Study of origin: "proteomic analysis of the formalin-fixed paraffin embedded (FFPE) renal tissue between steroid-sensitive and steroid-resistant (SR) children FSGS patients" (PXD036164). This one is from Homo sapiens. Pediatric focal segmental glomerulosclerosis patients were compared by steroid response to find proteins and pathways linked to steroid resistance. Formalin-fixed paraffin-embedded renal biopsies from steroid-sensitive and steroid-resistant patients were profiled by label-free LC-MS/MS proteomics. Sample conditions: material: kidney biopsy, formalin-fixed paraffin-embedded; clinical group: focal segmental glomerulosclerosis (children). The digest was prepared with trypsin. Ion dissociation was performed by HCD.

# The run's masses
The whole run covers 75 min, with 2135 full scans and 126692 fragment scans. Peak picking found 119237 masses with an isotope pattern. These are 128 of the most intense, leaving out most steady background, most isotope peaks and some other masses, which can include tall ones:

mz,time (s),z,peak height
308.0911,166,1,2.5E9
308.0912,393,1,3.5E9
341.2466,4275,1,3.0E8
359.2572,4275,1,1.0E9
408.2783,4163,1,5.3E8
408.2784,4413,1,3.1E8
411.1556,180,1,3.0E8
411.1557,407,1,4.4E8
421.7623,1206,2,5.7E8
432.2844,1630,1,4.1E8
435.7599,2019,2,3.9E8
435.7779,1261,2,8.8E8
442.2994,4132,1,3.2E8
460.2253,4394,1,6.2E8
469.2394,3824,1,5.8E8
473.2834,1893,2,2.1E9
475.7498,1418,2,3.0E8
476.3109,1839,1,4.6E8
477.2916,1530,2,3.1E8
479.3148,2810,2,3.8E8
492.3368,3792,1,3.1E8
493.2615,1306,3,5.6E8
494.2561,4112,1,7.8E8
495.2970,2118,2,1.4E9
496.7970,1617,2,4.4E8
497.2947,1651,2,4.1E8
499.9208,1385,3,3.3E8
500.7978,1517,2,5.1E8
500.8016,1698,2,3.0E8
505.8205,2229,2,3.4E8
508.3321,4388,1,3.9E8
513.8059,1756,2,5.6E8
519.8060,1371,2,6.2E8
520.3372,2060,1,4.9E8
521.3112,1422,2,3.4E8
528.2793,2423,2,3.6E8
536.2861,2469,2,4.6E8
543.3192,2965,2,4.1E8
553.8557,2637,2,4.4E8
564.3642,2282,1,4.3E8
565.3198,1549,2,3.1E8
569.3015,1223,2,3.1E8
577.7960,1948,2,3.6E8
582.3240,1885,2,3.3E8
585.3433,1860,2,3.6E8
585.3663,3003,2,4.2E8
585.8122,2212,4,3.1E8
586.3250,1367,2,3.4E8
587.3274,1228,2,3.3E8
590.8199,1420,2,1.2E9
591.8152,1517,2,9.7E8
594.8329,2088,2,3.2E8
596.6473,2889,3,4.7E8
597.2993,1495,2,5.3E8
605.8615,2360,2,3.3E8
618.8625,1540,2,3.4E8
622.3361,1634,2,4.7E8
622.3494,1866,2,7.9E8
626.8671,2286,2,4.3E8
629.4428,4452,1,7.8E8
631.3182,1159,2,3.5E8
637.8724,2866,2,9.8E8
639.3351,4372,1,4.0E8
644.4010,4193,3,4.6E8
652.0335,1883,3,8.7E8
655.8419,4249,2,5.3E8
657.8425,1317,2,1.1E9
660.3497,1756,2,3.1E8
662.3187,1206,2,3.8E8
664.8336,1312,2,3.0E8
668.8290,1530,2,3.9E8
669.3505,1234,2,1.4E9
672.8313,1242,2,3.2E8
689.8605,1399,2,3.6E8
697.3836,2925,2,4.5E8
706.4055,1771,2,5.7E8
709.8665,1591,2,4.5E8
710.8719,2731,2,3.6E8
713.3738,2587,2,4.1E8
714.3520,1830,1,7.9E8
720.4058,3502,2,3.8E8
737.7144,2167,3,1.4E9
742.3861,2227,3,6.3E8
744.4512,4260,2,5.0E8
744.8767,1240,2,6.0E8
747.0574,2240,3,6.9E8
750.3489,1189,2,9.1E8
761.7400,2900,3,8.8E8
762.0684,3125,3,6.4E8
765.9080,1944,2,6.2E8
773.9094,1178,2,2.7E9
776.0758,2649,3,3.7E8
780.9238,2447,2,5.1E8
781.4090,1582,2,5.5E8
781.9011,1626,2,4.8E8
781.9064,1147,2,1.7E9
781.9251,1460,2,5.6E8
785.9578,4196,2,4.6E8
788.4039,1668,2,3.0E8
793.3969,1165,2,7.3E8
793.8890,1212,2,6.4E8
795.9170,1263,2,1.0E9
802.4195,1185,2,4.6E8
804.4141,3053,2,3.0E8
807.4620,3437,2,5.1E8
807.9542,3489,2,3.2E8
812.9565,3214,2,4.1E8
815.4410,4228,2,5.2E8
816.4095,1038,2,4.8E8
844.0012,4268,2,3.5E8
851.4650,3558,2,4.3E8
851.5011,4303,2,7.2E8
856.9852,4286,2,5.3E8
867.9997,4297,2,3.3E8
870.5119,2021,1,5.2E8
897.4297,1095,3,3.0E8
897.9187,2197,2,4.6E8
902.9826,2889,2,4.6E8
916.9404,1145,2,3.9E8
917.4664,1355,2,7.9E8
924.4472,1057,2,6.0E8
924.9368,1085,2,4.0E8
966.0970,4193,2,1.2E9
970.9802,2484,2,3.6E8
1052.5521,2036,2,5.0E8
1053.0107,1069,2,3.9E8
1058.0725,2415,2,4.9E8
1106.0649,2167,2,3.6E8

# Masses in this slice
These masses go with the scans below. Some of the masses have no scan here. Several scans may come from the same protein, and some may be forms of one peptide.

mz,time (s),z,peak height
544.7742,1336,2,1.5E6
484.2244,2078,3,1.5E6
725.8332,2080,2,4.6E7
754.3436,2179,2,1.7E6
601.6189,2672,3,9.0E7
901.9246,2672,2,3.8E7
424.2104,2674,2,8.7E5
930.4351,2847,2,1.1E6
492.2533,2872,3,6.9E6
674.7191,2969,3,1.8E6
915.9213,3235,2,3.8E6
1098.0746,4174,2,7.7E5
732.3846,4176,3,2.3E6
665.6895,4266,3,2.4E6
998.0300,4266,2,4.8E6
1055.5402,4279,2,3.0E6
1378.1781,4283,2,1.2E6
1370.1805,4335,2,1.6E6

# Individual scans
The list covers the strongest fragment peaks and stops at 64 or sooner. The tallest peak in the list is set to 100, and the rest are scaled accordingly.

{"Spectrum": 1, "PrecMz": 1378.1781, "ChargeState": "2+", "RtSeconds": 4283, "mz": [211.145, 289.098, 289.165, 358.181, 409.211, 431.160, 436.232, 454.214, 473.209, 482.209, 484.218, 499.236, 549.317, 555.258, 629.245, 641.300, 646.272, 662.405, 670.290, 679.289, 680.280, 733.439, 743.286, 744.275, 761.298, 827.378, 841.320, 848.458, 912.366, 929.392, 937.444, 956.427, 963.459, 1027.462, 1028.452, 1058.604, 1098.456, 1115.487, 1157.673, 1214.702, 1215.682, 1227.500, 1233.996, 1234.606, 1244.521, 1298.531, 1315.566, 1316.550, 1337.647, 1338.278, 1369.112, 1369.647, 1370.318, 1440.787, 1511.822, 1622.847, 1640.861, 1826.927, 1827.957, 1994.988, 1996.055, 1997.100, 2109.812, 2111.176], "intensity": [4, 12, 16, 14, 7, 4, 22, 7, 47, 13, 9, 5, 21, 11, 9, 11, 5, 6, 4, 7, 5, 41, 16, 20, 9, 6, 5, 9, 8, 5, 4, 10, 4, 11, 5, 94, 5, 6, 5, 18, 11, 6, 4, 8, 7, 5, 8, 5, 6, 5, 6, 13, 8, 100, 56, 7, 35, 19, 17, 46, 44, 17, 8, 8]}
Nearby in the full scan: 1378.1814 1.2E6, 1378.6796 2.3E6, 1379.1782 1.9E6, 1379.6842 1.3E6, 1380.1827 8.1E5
Peak identities:
m/z 289.165: y3
m/z 436.232: y4
m/z 549.317: y5
m/z 662.405: y6
m/z 733.439: y7
m/z 848.458: y8
m/z 1058.604: y10
m/z 1157.673: y11
m/z 1214.702: y12
m/z 1440.787: y14
m/z 1511.822: y15
m/z 1640.861: y16
m/z 1826.927: y17
m/z 289.098: b2
m/z 499.236: b4
m/z 646.272: b5
m/z 761.298: b6
m/z 929.392: b8
m/z 1115.487: b9
m/z 1244.521: b10
m/z 1315.566: b11
m/z 1622.847: y16-H2O
m/z 482.209: b4-NH3
m/z 629.245: b5-NH3
m/z 743.286: b6-H2O
m/z 744.275: b6-NH3
m/z 841.320: b7-NH3
m/z 912.366: b8-NH3
m/z 1098.456: b9-NH3
m/z 1227.500: b10-NH3
m/z 1298.531: b11-NH3
m/z 1369.647: precursor-NH3++
m/z 211.145: int(PI)
m/z 358.181: int(PIM[Oxidation])
m/z 431.160: int(M[Oxidation]DPA)
m/z 473.209: int(PIM[Oxidation]D)
m/z 484.218: int(PAWE)
m/z 555.258: int(PAWEA)
m/z 641.300: int(PIM[Oxidation]DPA)
Assignment: QC[Carbamidomethyl]PIM[Oxidation]DPAWEAPEGVPIDAIIFGGR (confidence 99%)
Source protein: Phosphoenolpyruvate carboxykinase [GTP], mitochondrial (PCK2, Q16822)

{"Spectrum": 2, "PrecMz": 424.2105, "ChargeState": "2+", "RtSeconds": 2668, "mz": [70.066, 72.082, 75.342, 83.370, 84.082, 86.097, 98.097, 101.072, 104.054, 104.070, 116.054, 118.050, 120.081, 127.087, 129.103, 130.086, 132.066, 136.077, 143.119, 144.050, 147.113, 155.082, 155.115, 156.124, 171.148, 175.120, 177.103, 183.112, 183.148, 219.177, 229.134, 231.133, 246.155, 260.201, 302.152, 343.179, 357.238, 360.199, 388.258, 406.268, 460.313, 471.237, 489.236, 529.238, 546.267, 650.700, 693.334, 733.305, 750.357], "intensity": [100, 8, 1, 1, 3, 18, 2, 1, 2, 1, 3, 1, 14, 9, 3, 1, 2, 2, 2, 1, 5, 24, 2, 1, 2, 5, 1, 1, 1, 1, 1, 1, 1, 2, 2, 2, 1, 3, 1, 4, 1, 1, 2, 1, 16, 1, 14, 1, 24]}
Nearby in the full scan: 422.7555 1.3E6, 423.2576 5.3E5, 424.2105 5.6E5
Peak identities:
m/z 175.120: y1
m/z 246.155: y2
m/z 360.199: y3
m/z 489.236: y4
m/z 546.267: y5
m/z 693.334: y6
m/z 750.357: y7
m/z 155.082: b2
m/z 302.152: b3
m/z 471.237: y4-H2O
m/z 529.238: y5-NH3
m/z 127.087: a2
m/z 70.066: immonium P
m/z 120.081: immonium F
Assignment: PGFGENAR (confidence 99%)
Source protein: Phosphoenolpyruvate carboxykinase [GTP], mitochondrial (PCK2, Q16822)

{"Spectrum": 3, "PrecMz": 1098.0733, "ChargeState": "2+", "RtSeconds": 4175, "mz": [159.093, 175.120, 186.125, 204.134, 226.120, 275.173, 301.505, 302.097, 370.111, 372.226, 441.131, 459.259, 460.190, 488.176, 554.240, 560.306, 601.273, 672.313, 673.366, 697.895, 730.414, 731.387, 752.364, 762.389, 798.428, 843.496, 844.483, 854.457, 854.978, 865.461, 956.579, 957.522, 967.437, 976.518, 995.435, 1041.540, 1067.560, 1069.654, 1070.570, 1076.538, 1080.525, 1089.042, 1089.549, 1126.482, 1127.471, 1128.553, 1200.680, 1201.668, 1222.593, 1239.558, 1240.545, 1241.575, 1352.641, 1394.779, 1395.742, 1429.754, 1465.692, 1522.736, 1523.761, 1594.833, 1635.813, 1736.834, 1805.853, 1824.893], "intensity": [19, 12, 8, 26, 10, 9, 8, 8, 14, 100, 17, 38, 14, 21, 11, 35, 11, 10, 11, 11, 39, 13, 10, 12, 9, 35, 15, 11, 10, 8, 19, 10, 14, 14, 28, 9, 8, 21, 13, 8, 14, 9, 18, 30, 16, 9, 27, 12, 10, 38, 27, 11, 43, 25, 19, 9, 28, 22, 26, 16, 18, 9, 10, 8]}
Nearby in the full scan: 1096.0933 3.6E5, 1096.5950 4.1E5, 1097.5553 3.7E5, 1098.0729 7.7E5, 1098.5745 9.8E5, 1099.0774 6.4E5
Peak identities:
m/z 204.134: y2
m/z 275.173: y3
m/z 372.226: y4
m/z 459.259: y5
m/z 560.306: y6
m/z 730.414: y8
m/z 843.496: y9
m/z 956.579: y10
m/z 1069.654: y11
m/z 1200.680: y12
m/z 1394.779: y13
m/z 697.895: y13++
m/z 1594.833: y15
m/z 302.097: b3
m/z 488.176: b4
m/z 601.273: b5
m/z 995.435: b8
m/z 1126.482: b9
m/z 1239.558: b10
m/z 1352.641: b11
m/z 1465.692: b12
m/z 1522.736: b13
m/z 1635.813: b14
m/z 1736.834: b15
m/z 186.125: y2-H2O
m/z 1089.042: precursor-H2O++
m/z 1089.549: precursor-NH3++
m/z 226.120: int(PAG)
m/z 159.093: immonium W
Assignment: DEGWLAEH[Carbamidomethyl]MLILGITSPAGK (confidence 90%)
Source protein: Phosphoenolpyruvate carboxykinase [GTP], mitochondrial (PCK2, Q16822)

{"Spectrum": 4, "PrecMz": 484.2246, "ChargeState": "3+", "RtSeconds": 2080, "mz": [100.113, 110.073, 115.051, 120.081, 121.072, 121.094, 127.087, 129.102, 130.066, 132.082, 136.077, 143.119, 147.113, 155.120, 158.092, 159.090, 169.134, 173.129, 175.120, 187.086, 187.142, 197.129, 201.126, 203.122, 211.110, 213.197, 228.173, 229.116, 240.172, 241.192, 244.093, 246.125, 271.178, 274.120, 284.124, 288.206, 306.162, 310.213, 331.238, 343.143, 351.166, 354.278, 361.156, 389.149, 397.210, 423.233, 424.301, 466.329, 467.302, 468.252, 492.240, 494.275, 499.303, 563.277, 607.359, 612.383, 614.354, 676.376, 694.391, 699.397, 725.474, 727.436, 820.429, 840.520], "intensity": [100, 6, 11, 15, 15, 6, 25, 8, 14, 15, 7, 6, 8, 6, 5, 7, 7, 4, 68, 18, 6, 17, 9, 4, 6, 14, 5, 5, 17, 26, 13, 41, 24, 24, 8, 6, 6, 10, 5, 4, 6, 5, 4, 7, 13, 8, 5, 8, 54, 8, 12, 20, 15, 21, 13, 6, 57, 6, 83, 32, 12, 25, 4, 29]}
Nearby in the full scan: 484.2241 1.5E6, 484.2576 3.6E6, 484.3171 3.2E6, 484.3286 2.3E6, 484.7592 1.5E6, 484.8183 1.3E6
Peak identities:
m/z 175.120: y1
m/z 306.162: y2
m/z 492.240: y3
m/z 563.277: y4
m/z 229.116: b2
m/z 389.149: b3
m/z 158.092: y1-NH3
m/z 211.110: b2-H2O
m/z 201.126: a2
m/z 361.156: a3
m/z 159.090: immonium W
Assignment: VEC[Carbamidomethyl]VGDDIAWMR (confidence 90%)
Source protein: Phosphoenolpyruvate carboxykinase [GTP], mitochondrial (PCK2, Q16822)
Looks chimeric with: SWSLATFR [z=2] - b2 274.120, y3 423.233, y4 494.275, y5 607.359, y6 694.391

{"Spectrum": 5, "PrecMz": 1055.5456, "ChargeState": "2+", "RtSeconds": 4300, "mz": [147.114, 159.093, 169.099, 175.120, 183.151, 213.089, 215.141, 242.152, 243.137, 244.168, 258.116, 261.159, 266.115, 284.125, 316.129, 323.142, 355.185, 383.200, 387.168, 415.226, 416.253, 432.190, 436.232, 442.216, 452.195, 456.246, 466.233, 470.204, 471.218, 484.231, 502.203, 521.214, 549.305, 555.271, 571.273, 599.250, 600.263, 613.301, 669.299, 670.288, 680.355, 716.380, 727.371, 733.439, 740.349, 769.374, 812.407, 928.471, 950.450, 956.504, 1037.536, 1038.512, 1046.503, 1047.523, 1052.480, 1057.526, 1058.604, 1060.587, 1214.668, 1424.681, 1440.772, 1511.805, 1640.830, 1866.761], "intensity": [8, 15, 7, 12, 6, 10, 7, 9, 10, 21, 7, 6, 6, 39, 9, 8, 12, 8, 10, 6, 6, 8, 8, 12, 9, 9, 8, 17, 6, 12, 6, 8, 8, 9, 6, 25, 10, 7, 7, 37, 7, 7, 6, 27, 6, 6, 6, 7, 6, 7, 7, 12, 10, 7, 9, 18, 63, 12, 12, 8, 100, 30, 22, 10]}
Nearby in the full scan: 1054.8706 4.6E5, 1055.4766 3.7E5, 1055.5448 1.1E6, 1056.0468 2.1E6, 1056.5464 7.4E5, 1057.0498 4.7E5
Against scan 1, the neutral mass is about 645.27 Da lighter. The peaks in common include that scan's y4, y7, y10, y14 and y15. Moved by the same mass: scan 1's b8 to 284.125 (b3 here), b10 to 599.250 (b5 here), b11 to 670.288 (b6 here).
Peak identities:
m/z 175.120: y1
m/z 436.232: y4
m/z 733.439: y7
m/z 1058.604: y10
m/z 1440.772: y14
m/z 1511.805: y15
m/z 213.089: b2
m/z 284.125: b3
m/z 470.204: b4
m/z 599.250: b5
m/z 670.288: b6
m/z 1052.480: b10
m/z 266.115: b3-H2O
m/z 452.195: b4-H2O
m/z 169.099: int(PA)
m/z 261.159: int(IF)
m/z 316.129: int(WE)
m/z 387.168: int(AWE)
m/z 159.093: immonium W
Assignment: DPAWEAPEGVPIDAIIFGGR (confidence 99%)
Source protein: Phosphoenolpyruvate carboxykinase [GTP], mitochondrial (PCK2, Q16822)

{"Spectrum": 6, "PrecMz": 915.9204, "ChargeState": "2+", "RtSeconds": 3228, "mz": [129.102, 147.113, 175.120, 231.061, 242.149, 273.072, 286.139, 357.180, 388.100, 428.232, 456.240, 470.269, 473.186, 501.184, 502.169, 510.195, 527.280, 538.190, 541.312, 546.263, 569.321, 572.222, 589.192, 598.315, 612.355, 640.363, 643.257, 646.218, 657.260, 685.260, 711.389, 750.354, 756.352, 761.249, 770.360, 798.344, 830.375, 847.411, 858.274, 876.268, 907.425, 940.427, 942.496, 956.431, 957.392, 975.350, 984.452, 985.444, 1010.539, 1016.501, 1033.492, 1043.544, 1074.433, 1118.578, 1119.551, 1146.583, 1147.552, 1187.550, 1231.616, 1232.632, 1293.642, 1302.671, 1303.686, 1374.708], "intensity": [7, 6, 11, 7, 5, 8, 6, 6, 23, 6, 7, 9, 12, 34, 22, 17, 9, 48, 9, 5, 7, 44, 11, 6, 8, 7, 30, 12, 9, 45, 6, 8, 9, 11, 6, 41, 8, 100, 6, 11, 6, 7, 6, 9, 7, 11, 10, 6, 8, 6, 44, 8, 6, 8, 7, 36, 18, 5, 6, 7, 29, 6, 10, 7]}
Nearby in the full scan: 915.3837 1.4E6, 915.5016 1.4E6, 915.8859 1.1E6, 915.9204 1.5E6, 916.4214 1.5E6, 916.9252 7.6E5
Against scan 2, this peptide measures about 983.42 Da heavier. Shared peaks include that scan's y1, y5 and y7.
Peak identities:
m/z 175.120: y1
m/z 546.263: y5
m/z 750.354: y7
m/z 847.411: y8
m/z 1033.492: y9
m/z 1293.642: y11
m/z 273.072: b2
m/z 538.190: b5
m/z 685.260: b6
m/z 798.344: b7
m/z 830.375: y8-NH3
m/z 510.195: a5
m/z 657.260: a6
Assignment: [Formyl]-DEAGHFLWPGFGENAR (confidence 80%); alternatively something else (confidence 20%)
Source protein: Phosphoenolpyruvate carboxykinase [GTP], mitochondrial (PCK2, Q16822), if the peptide is right

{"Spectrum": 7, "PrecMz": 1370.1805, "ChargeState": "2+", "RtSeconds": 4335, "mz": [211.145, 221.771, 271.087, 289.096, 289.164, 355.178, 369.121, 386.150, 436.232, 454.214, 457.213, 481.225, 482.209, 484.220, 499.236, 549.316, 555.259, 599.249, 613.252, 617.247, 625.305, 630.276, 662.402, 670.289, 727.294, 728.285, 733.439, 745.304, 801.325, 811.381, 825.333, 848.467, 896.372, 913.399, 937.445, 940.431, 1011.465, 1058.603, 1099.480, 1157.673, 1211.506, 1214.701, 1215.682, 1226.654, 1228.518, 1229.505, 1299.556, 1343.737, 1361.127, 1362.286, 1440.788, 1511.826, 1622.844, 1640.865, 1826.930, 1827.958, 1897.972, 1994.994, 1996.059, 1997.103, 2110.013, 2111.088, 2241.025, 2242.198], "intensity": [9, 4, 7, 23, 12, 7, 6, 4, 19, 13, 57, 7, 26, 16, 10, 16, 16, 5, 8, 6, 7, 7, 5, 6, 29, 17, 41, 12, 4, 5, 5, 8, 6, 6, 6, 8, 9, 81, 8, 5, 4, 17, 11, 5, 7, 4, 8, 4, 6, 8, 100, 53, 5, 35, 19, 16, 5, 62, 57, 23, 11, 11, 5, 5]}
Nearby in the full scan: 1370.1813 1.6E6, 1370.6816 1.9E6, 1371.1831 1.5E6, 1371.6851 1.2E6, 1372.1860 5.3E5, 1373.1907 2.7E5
Relative to scan 1, this peptide measures about 16.00 Da lighter. Shared peaks include that scan's y7, y8, y10, y11, y12, y14, y15 and y16. Moved by the same mass: that scan's b5 to 630.276, b6 to 745.304, b8 to 913.399, b9 to 1099.480, b10 to 1228.518.
Peak identities:
m/z 289.164: y3
m/z 436.232: y4
m/z 549.316: y5
m/z 662.402: y6
m/z 733.439: y7
m/z 848.467: y8
m/z 1058.603: y10
m/z 1157.673: y11
m/z 1214.701: y12
m/z 1343.737: y13
m/z 1440.788: y14
m/z 1511.826: y15
m/z 1640.865: y16
m/z 1897.972: y18
m/z 289.096: b2
m/z 386.150: b3
m/z 499.236: b4
m/z 630.276: b5
m/z 745.304: b6
m/z 913.399: b8
m/z 1099.480: b9
m/z 1228.518: b10
m/z 1299.556: b11
m/z 271.087: b2-H2O
m/z 369.121: b3-NH3
m/z 481.225: b4-H2O
m/z 482.209: b4-NH3
m/z 613.252: b5-NH3
m/z 727.294: b6-H2O
m/z 728.285: b6-NH3
m/z 825.333: b7-NH3
m/z 896.372: b8-NH3
m/z 211.145: int(PI)
m/z 355.178: int(PAW)
m/z 457.213: int(PIMD)
m/z 484.220: int(PAWE)
m/z 555.259: int(PAWEA)
m/z 625.305: int(PIMDPA)
Assignment: QC[Carbamidomethyl]PIMDPAWEAPEGVPIDAIIFGGR (confidence 99%)
Source protein: Phosphoenolpyruvate carboxykinase [GTP], mitochondrial (PCK2, Q16822)

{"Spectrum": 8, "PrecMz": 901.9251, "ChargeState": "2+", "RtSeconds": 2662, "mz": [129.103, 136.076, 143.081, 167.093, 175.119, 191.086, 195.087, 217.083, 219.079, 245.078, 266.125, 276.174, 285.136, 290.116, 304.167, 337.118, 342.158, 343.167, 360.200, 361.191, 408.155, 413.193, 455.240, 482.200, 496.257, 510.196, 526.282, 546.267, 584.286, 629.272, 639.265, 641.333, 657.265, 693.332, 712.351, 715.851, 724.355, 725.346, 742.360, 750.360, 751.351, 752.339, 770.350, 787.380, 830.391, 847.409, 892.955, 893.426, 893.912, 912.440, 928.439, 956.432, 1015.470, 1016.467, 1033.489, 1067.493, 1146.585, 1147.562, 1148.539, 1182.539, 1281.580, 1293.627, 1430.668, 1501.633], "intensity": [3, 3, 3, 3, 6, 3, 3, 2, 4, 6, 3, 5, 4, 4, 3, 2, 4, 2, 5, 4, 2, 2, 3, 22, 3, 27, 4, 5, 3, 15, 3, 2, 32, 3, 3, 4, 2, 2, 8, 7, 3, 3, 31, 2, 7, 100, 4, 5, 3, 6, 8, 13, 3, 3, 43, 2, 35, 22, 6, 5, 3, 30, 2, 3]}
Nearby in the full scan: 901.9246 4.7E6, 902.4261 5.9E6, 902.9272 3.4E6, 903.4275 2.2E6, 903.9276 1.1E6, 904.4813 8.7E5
Relative to scan 2, the neutral mass is about 955.43 Da heavier. The peaks in common include that scan's y1, y3, y5, y6 and y7.
Peak identities:
m/z 175.119: y1
m/z 360.200: y3
m/z 546.267: y5
m/z 693.332: y6
m/z 750.360: y7
m/z 847.409: y8
m/z 1033.489: y9
m/z 715.851: y12++
m/z 245.078: b2
m/z 510.196: b5
m/z 657.265: b6
m/z 770.350: b7
m/z 956.432: b8
m/z 1015.470: y9-H2O
m/z 1016.467: y9-NH3
m/z 752.339: b7-H2O
m/z 217.083: a2
m/z 482.200: a5
m/z 629.272: a6
m/z 928.439: a8
m/z 167.093: int(GH-CO)
m/z 195.087: int(GH)
m/z 266.125: int(AGH)
m/z 285.136: int(HF)
m/z 342.158: int(GHF)
m/z 413.193: int(AGHF)
m/z 455.240: int(GHFL)
Assignment: DEAGHFLWPGFGENAR (confidence 99%)
Source protein: Phosphoenolpyruvate carboxykinase [GTP], mitochondrial (PCK2, Q16822)

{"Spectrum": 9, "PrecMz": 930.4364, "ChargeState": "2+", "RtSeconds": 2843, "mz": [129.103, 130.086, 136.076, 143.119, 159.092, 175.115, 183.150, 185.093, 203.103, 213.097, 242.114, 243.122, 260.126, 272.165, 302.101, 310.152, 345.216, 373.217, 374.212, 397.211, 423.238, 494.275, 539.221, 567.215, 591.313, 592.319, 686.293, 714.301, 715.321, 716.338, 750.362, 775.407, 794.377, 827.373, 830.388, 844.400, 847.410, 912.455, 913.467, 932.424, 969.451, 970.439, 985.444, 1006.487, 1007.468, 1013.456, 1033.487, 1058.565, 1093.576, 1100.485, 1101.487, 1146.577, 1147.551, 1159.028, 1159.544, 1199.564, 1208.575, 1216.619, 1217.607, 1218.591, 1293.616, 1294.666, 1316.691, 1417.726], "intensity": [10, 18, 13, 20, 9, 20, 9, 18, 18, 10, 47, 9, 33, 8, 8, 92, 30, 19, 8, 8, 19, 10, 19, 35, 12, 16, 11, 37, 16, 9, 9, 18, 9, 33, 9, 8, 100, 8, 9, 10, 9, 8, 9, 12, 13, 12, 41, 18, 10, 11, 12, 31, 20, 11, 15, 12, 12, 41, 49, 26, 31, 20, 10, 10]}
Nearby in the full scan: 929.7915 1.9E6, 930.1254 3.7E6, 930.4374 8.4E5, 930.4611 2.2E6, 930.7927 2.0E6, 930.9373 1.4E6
Peak identities:
m/z 750.362: y7
m/z 847.410: y8
m/z 1033.487: y9
m/z 1146.577: y10
m/z 1293.616: y11
m/z 844.400: y15++
m/z 302.101: b2
m/z 567.215: b5
m/z 714.301: b6
m/z 827.373: b7
m/z 1013.456: b8
m/z 830.388: y8-NH3
m/z 539.221: a5
m/z 686.293: a6
m/z 159.092: immonium W
Assignment: D[Carbamidomethyl]EAGHFLWPGFGENAR (confidence 15%); alternatively [Carbamidomethyl]-DEAGHFLWPGFGENAR (confidence 15%); alternatively DE[Carbamidomethyl]AGHFLWPGFGENAR (confidence 5%); alternatively something else (confidence 65%)
The fragments leave the site open.
Source protein: Phosphoenolpyruvate carboxykinase [GTP], mitochondrial (PCK2, Q16822), if the peptide is right

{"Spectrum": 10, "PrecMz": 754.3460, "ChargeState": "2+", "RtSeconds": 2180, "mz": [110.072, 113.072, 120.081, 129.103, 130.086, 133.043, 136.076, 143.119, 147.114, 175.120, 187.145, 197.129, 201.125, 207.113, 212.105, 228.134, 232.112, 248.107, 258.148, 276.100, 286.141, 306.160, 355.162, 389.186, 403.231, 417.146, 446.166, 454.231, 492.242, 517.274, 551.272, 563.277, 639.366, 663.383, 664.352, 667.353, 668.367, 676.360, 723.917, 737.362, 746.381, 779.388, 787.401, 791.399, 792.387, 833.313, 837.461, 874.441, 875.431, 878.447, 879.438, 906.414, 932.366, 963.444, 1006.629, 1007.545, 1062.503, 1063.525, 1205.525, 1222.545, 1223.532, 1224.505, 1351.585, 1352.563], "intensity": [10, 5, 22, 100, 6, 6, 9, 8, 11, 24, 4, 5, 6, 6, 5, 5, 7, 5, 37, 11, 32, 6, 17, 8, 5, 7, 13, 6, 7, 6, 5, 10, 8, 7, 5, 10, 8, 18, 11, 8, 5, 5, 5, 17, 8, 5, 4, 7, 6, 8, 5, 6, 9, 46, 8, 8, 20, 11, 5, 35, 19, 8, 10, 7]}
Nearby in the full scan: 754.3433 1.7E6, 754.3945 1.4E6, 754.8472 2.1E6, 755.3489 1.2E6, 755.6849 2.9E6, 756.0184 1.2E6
Against scan 4, the neutral mass is about 57.03 Da heavier. The peaks in common include that scan's y1, y2, y3 and y4. Moved by the same mass: scan 4's b2 to 286.141, b3 to 446.166.
Peak identities:
m/z 175.120: y1
m/z 306.160: y2
m/z 492.242: y3
m/z 563.277: y4
m/z 676.360: y5
m/z 791.399: y6
m/z 906.414: y7
m/z 963.444: y8
m/z 1062.503: y9
m/z 1222.545: y10
m/z 1351.585: y11
m/z 286.141: b2
m/z 446.166: b3
m/z 1205.525: y10-NH3
m/z 129.103: a1
m/z 258.148: a2
m/z 133.043: immonium C(cam)
Assignment: [Carbamidomethyl]-VEC[Carbamidomethyl]VGDDIAWMR (confidence 85%); alternatively something else (confidence 15%)
Source protein: Phosphoenolpyruvate carboxykinase [GTP], mitochondrial (PCK2, Q16822)

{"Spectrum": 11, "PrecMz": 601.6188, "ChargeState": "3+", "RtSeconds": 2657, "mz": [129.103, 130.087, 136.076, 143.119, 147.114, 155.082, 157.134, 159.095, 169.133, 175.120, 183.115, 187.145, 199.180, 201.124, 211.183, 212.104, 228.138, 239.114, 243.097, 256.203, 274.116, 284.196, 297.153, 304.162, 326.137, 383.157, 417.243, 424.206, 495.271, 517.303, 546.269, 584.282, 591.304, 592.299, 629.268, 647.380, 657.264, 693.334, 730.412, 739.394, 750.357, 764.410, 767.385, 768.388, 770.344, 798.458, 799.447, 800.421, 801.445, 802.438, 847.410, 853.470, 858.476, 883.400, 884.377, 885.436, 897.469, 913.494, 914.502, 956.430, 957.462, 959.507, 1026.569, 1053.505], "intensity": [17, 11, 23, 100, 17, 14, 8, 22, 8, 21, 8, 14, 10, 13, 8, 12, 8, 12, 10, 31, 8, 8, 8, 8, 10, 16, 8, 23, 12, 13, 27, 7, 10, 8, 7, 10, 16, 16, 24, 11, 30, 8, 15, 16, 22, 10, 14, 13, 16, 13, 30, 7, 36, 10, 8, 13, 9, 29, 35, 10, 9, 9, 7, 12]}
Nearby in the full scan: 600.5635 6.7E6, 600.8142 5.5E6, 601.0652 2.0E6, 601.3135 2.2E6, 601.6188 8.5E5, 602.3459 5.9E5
Same neutral mass as scan 8, at another charge and at about the same time. The peaks in common include that scan's b6, b7, b8, y1, y5, y6, y7 and y8.
Peak identities:
m/z 175.120: y1
m/z 546.269: y5
m/z 693.334: y6
m/z 750.357: y7
m/z 847.410: y8
m/z 424.206: y8++
m/z 657.264: b6
m/z 770.344: b7
m/z 956.430: b8
m/z 629.268: a6
Assignment: DEAGHFLWPGFGENAR (confidence 90%)
Source protein: Phosphoenolpyruvate carboxykinase [GTP], mitochondrial (PCK2, Q16822)

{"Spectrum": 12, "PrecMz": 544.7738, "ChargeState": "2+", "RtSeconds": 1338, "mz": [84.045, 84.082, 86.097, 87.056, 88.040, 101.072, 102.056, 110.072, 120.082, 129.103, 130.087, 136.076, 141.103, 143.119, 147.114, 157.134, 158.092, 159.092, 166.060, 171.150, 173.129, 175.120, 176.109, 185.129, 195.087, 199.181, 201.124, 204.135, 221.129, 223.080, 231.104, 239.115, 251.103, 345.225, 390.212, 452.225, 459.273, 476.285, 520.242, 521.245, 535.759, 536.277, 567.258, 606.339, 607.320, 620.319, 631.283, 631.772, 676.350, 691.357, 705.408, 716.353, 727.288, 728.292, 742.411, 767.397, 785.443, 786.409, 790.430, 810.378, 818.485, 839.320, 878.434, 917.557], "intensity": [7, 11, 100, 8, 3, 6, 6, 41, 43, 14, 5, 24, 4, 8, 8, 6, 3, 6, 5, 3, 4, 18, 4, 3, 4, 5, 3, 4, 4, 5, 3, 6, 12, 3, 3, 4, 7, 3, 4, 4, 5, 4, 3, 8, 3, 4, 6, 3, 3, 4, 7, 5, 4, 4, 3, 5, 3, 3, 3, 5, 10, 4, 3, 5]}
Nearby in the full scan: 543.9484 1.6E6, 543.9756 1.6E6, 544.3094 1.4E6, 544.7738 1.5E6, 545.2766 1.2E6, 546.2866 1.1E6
Peak identities:
m/z 175.120: y1
m/z 521.245: y5
m/z 620.319: y6
m/z 767.397: y7
m/z 166.060: b1
m/z 223.080: b2
m/z 158.092: y1-NH3
m/z 195.087: a2
m/z 535.759: precursor-H2O++
m/z 110.072: immonium H
m/z 120.082: immonium F
Assignment: [Formyl]-HGVFVGSAMR (confidence 60%); alternatively something else (confidence 40%)
Source protein: Phosphoenolpyruvate carboxykinase [GTP], mitochondrial (PCK2, Q16822), if the peptide is right

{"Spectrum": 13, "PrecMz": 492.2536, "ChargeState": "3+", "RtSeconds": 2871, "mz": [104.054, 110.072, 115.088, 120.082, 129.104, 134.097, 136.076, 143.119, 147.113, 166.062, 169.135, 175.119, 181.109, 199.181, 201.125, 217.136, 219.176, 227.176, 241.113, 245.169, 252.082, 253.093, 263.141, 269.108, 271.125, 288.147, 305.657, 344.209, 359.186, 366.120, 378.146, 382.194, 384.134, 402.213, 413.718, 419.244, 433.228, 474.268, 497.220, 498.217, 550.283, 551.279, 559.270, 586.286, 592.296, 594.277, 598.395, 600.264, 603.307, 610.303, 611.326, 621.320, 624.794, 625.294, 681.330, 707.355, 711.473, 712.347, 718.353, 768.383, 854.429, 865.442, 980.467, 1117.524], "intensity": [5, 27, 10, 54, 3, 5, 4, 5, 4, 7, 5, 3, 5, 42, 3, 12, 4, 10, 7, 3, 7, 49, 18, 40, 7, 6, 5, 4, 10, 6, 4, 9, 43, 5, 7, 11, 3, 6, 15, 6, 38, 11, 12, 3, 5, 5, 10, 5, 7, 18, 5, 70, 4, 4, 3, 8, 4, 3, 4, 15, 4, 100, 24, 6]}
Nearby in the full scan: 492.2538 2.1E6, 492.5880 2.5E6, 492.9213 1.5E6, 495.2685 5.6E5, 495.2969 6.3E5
Peak identities:
m/z 263.141: y2
m/z 419.244: y3
m/z 550.283: y4
m/z 621.320: y5
m/z 768.383: y6
m/z 865.442: y7
m/z 433.228: y7++
m/z 980.467: y8
m/z 1117.524: y9
m/z 559.270: y9++
m/z 624.794: y10++
m/z 681.330: y11++
m/z 227.176: b2
m/z 610.303: b5
m/z 305.657: b5++
m/z 707.355: b6
m/z 854.429: b7
m/z 402.213: y3-NH3
m/z 592.296: b5-H2O
m/z 199.181: a2
m/z 241.113: int(MH-CO)
m/z 253.093: int(HD)
m/z 269.108: int(MH)
m/z 359.186: int(AMR)
m/z 382.194: int(IMH)
m/z 384.134: int(MHD)
m/z 497.220: int(IMHD)
m/z 603.307: int(PFAMR)
m/z 104.054: immonium M
m/z 110.072: immonium H
m/z 120.082: immonium F
m/z 625.294: y10++ iso1
Assignment: IIMHDPFAMRPF (confidence 99%)
Source protein: Phosphoenolpyruvate carboxykinase [GTP], mitochondrial (PCK2, Q16822) (or a close relative)

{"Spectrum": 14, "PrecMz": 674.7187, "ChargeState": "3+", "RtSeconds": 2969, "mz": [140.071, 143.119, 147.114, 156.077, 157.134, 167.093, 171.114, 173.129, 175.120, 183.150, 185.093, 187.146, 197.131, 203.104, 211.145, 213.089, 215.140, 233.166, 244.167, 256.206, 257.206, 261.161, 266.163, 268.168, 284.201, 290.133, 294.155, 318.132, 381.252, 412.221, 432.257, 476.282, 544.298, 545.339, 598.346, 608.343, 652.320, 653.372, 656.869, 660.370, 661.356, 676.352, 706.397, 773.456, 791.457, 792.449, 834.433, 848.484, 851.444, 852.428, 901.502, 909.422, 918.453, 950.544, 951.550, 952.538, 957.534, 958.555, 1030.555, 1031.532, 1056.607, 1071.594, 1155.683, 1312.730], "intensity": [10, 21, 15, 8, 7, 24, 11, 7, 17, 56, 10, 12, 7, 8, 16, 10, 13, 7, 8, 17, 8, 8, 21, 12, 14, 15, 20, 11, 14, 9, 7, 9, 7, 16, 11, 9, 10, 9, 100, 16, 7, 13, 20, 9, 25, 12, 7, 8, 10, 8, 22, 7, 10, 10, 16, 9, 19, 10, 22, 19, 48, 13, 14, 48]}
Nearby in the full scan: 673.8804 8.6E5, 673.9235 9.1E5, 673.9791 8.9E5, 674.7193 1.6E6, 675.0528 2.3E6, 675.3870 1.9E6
Peak identities:
m/z 175.120: y1
m/z 432.257: y4
m/z 545.339: y5
m/z 660.370: y6
m/z 773.456: y7
m/z 901.502: y9
m/z 1030.555: y10
m/z 608.343: y11++
m/z 1312.730: y12
m/z 656.869: y12++
m/z 706.397: y13++
m/z 791.457: y15++
m/z 213.089: b2-H2O
m/z 203.104: a2
m/z 268.168: int(PIG)
m/z 381.252: int(PIGL)
m/z 412.221: int(PK[Carbamidomethyl]E)
Assignment: ETPIGLVPK[Carbamidomethyl]EGALDLSGLR (confidence 70%); alternatively something else (confidence 30%)
Source protein: Phosphoenolpyruvate carboxykinase [GTP], mitochondrial (PCK2, Q16822), if the peptide is right

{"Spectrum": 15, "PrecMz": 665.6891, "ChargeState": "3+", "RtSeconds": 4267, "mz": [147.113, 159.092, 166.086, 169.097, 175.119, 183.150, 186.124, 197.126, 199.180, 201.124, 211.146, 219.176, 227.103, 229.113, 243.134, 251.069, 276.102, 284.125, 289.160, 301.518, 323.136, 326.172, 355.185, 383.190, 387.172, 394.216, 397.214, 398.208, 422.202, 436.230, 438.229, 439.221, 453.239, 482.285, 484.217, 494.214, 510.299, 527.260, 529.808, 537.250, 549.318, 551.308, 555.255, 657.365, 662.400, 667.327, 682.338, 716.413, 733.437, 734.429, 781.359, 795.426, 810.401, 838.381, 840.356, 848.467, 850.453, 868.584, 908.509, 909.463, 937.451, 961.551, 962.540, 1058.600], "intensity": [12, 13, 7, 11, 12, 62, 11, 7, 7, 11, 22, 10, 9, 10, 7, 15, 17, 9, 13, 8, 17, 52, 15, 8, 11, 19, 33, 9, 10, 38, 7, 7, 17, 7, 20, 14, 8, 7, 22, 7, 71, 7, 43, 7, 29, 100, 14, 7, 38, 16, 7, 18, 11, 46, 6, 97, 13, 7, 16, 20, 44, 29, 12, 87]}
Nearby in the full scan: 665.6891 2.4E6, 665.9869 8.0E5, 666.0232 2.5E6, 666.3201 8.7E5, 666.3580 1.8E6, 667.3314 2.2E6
Compared with scan 5, the neutral mass is about 115.03 Da lighter. Recurring here: that scan's y1, y4, y7 and y10. Moved by the same mass: scan 5's b3 to 169.097 (b2 here), b5 to 484.217 (b4 here), b6 to 555.255 (b5 here), b10 to 937.451 (b9 here).
Peak identities:
m/z 175.119: y1
m/z 289.160: y3
m/z 436.230: y4
m/z 549.318: y5
m/z 662.400: y6
m/z 733.437: y7
m/z 848.467: y8
m/z 961.551: y9
m/z 1058.600: y10
m/z 529.808: y10++
m/z 169.097: b2
m/z 484.217: b4
m/z 555.255: b5
m/z 781.359: b7
m/z 838.381: b8
m/z 937.451: b9
m/z 716.413: y7-NH3
m/z 537.250: b5-H2O
m/z 527.260: a5
m/z 183.150: int(PI-CO)
m/z 211.146: int(PI)
m/z 227.103: int(PE)
m/z 284.125: int(PEG)
m/z 326.172: int(PID)
m/z 159.092: immonium W
Assignment: PAWEAPEGVPIDAIIFGGR (confidence 99%)
Source protein: Phosphoenolpyruvate carboxykinase [GTP], mitochondrial (PCK2, Q16822)

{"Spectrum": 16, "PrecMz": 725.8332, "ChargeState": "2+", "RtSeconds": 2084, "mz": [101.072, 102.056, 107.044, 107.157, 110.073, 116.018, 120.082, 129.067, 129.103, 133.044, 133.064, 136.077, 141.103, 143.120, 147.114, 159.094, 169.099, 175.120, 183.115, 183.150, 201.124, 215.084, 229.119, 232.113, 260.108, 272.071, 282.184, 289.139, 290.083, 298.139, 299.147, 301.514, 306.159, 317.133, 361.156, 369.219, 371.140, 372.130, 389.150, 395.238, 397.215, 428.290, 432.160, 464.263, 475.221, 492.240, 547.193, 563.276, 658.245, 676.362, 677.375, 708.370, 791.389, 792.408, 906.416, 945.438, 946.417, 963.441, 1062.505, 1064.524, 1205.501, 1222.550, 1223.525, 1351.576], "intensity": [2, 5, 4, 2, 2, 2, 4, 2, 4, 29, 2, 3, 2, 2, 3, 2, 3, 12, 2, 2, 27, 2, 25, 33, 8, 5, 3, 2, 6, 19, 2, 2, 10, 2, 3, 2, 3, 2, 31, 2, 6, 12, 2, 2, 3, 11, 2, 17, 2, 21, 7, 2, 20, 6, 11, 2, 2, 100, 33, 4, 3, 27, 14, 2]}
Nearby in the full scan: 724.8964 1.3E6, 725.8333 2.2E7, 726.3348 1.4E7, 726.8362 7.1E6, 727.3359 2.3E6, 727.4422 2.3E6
Same neutral mass as scan 4, in a different charge state and at about the same time. The peaks in common include that scan's b2, b3, y1, y2, y3 and y4.
Peak identities:
m/z 175.120: y1
m/z 306.159: y2
m/z 492.240: y3
m/z 563.276: y4
m/z 676.362: y5
m/z 791.389: y6
m/z 906.416: y7
m/z 963.441: y8
m/z 1062.505: y9
m/z 1222.550: y10
m/z 1351.576: y11
m/z 229.119: b2
m/z 389.150: b3
m/z 945.438: y8-H2O
m/z 946.417: y8-NH3
m/z 1205.501: y10-NH3
m/z 371.140: b3-H2O
m/z 201.124: a2
m/z 361.156: a3
m/z 232.113: int(C[Carbamidomethyl]V-CO)
m/z 260.108: int(C[Carbamidomethyl]V)
m/z 272.071: int(EC[Carbamidomethyl]-H2O)
m/z 290.083: int(EC[Carbamidomethyl])
m/z 102.056: immonium E
m/z 133.044: immonium C(cam)
m/z 159.094: immonium W
Assignment: VEC[Carbamidomethyl]VGDDIAWMR (confidence 99%)
Source protein: Phosphoenolpyruvate carboxykinase [GTP], mitochondrial (PCK2, Q16822)

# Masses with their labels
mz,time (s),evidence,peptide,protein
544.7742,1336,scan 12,[Formyl]-HGVFVGSAMR (uncertain),"PCK2, if the peptide is right"
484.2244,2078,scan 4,VEC[Carbamidomethyl]VGDDIAWMR,PCK2
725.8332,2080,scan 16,VEC[Carbamidomethyl]VGDDIAWMR,PCK2
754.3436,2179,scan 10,[Carbamidomethyl]-VEC[Carbamidomethyl]VGDDIAWMR,PCK2
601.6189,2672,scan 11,DEAGHFLWPGFGENAR,PCK2
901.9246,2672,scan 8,DEAGHFLWPGFGENAR,PCK2
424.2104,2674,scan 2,PGFGENAR,PCK2
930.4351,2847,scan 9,D[Carbamidomethyl]EAGHFLWPGFGENAR (only a guess),"PCK2, if the peptide is right"
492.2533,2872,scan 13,IIMHDPFAMRPF,PCK2 (or a close relative)
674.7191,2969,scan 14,ETPIGLVPK[Carbamidomethyl]EGALDLSGLR (uncertain),"PCK2, if the peptide is right"
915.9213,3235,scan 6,[Formyl]-DEAGHFLWPGFGENAR (uncertain),"PCK2, if the peptide is right"
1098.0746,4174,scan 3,DEGWLAEH[Carbamidomethyl]MLILGITSPAGK,PCK2
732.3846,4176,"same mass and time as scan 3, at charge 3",DEGWLAEH[Carbamidomethyl]MLILGITSPAGK,PCK2
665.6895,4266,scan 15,PAWEAPEGVPIDAIIFGGR,PCK2
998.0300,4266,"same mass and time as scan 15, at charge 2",PAWEAPEGVPIDAIIFGGR,PCK2
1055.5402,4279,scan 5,DPAWEAPEGVPIDAIIFGGR,PCK2
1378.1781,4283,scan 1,QC[Carbamidomethyl]PIM[Oxidation]DPAWEAPEGVPIDAIIFGGR,PCK2
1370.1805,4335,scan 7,QC[Carbamidomethyl]PIMDPAWEAPEGVPIDAIIFGGR,PCK2

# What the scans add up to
- Scans 1, 2, 3, 4, 5, 7, 8, 10, 11, 13, 15 and 16: 8 peptides of Phosphoenolpyruvate carboxykinase [GTP], mitochondrial (PCK2, Q16822). These scans cover residues 275-294, 323-334, 430-454, 492-503 and 538-553 of its 640 residues. 1 of the peptides could also come from a close relative. Scans 6, 9, 12 and 14 may belong here too.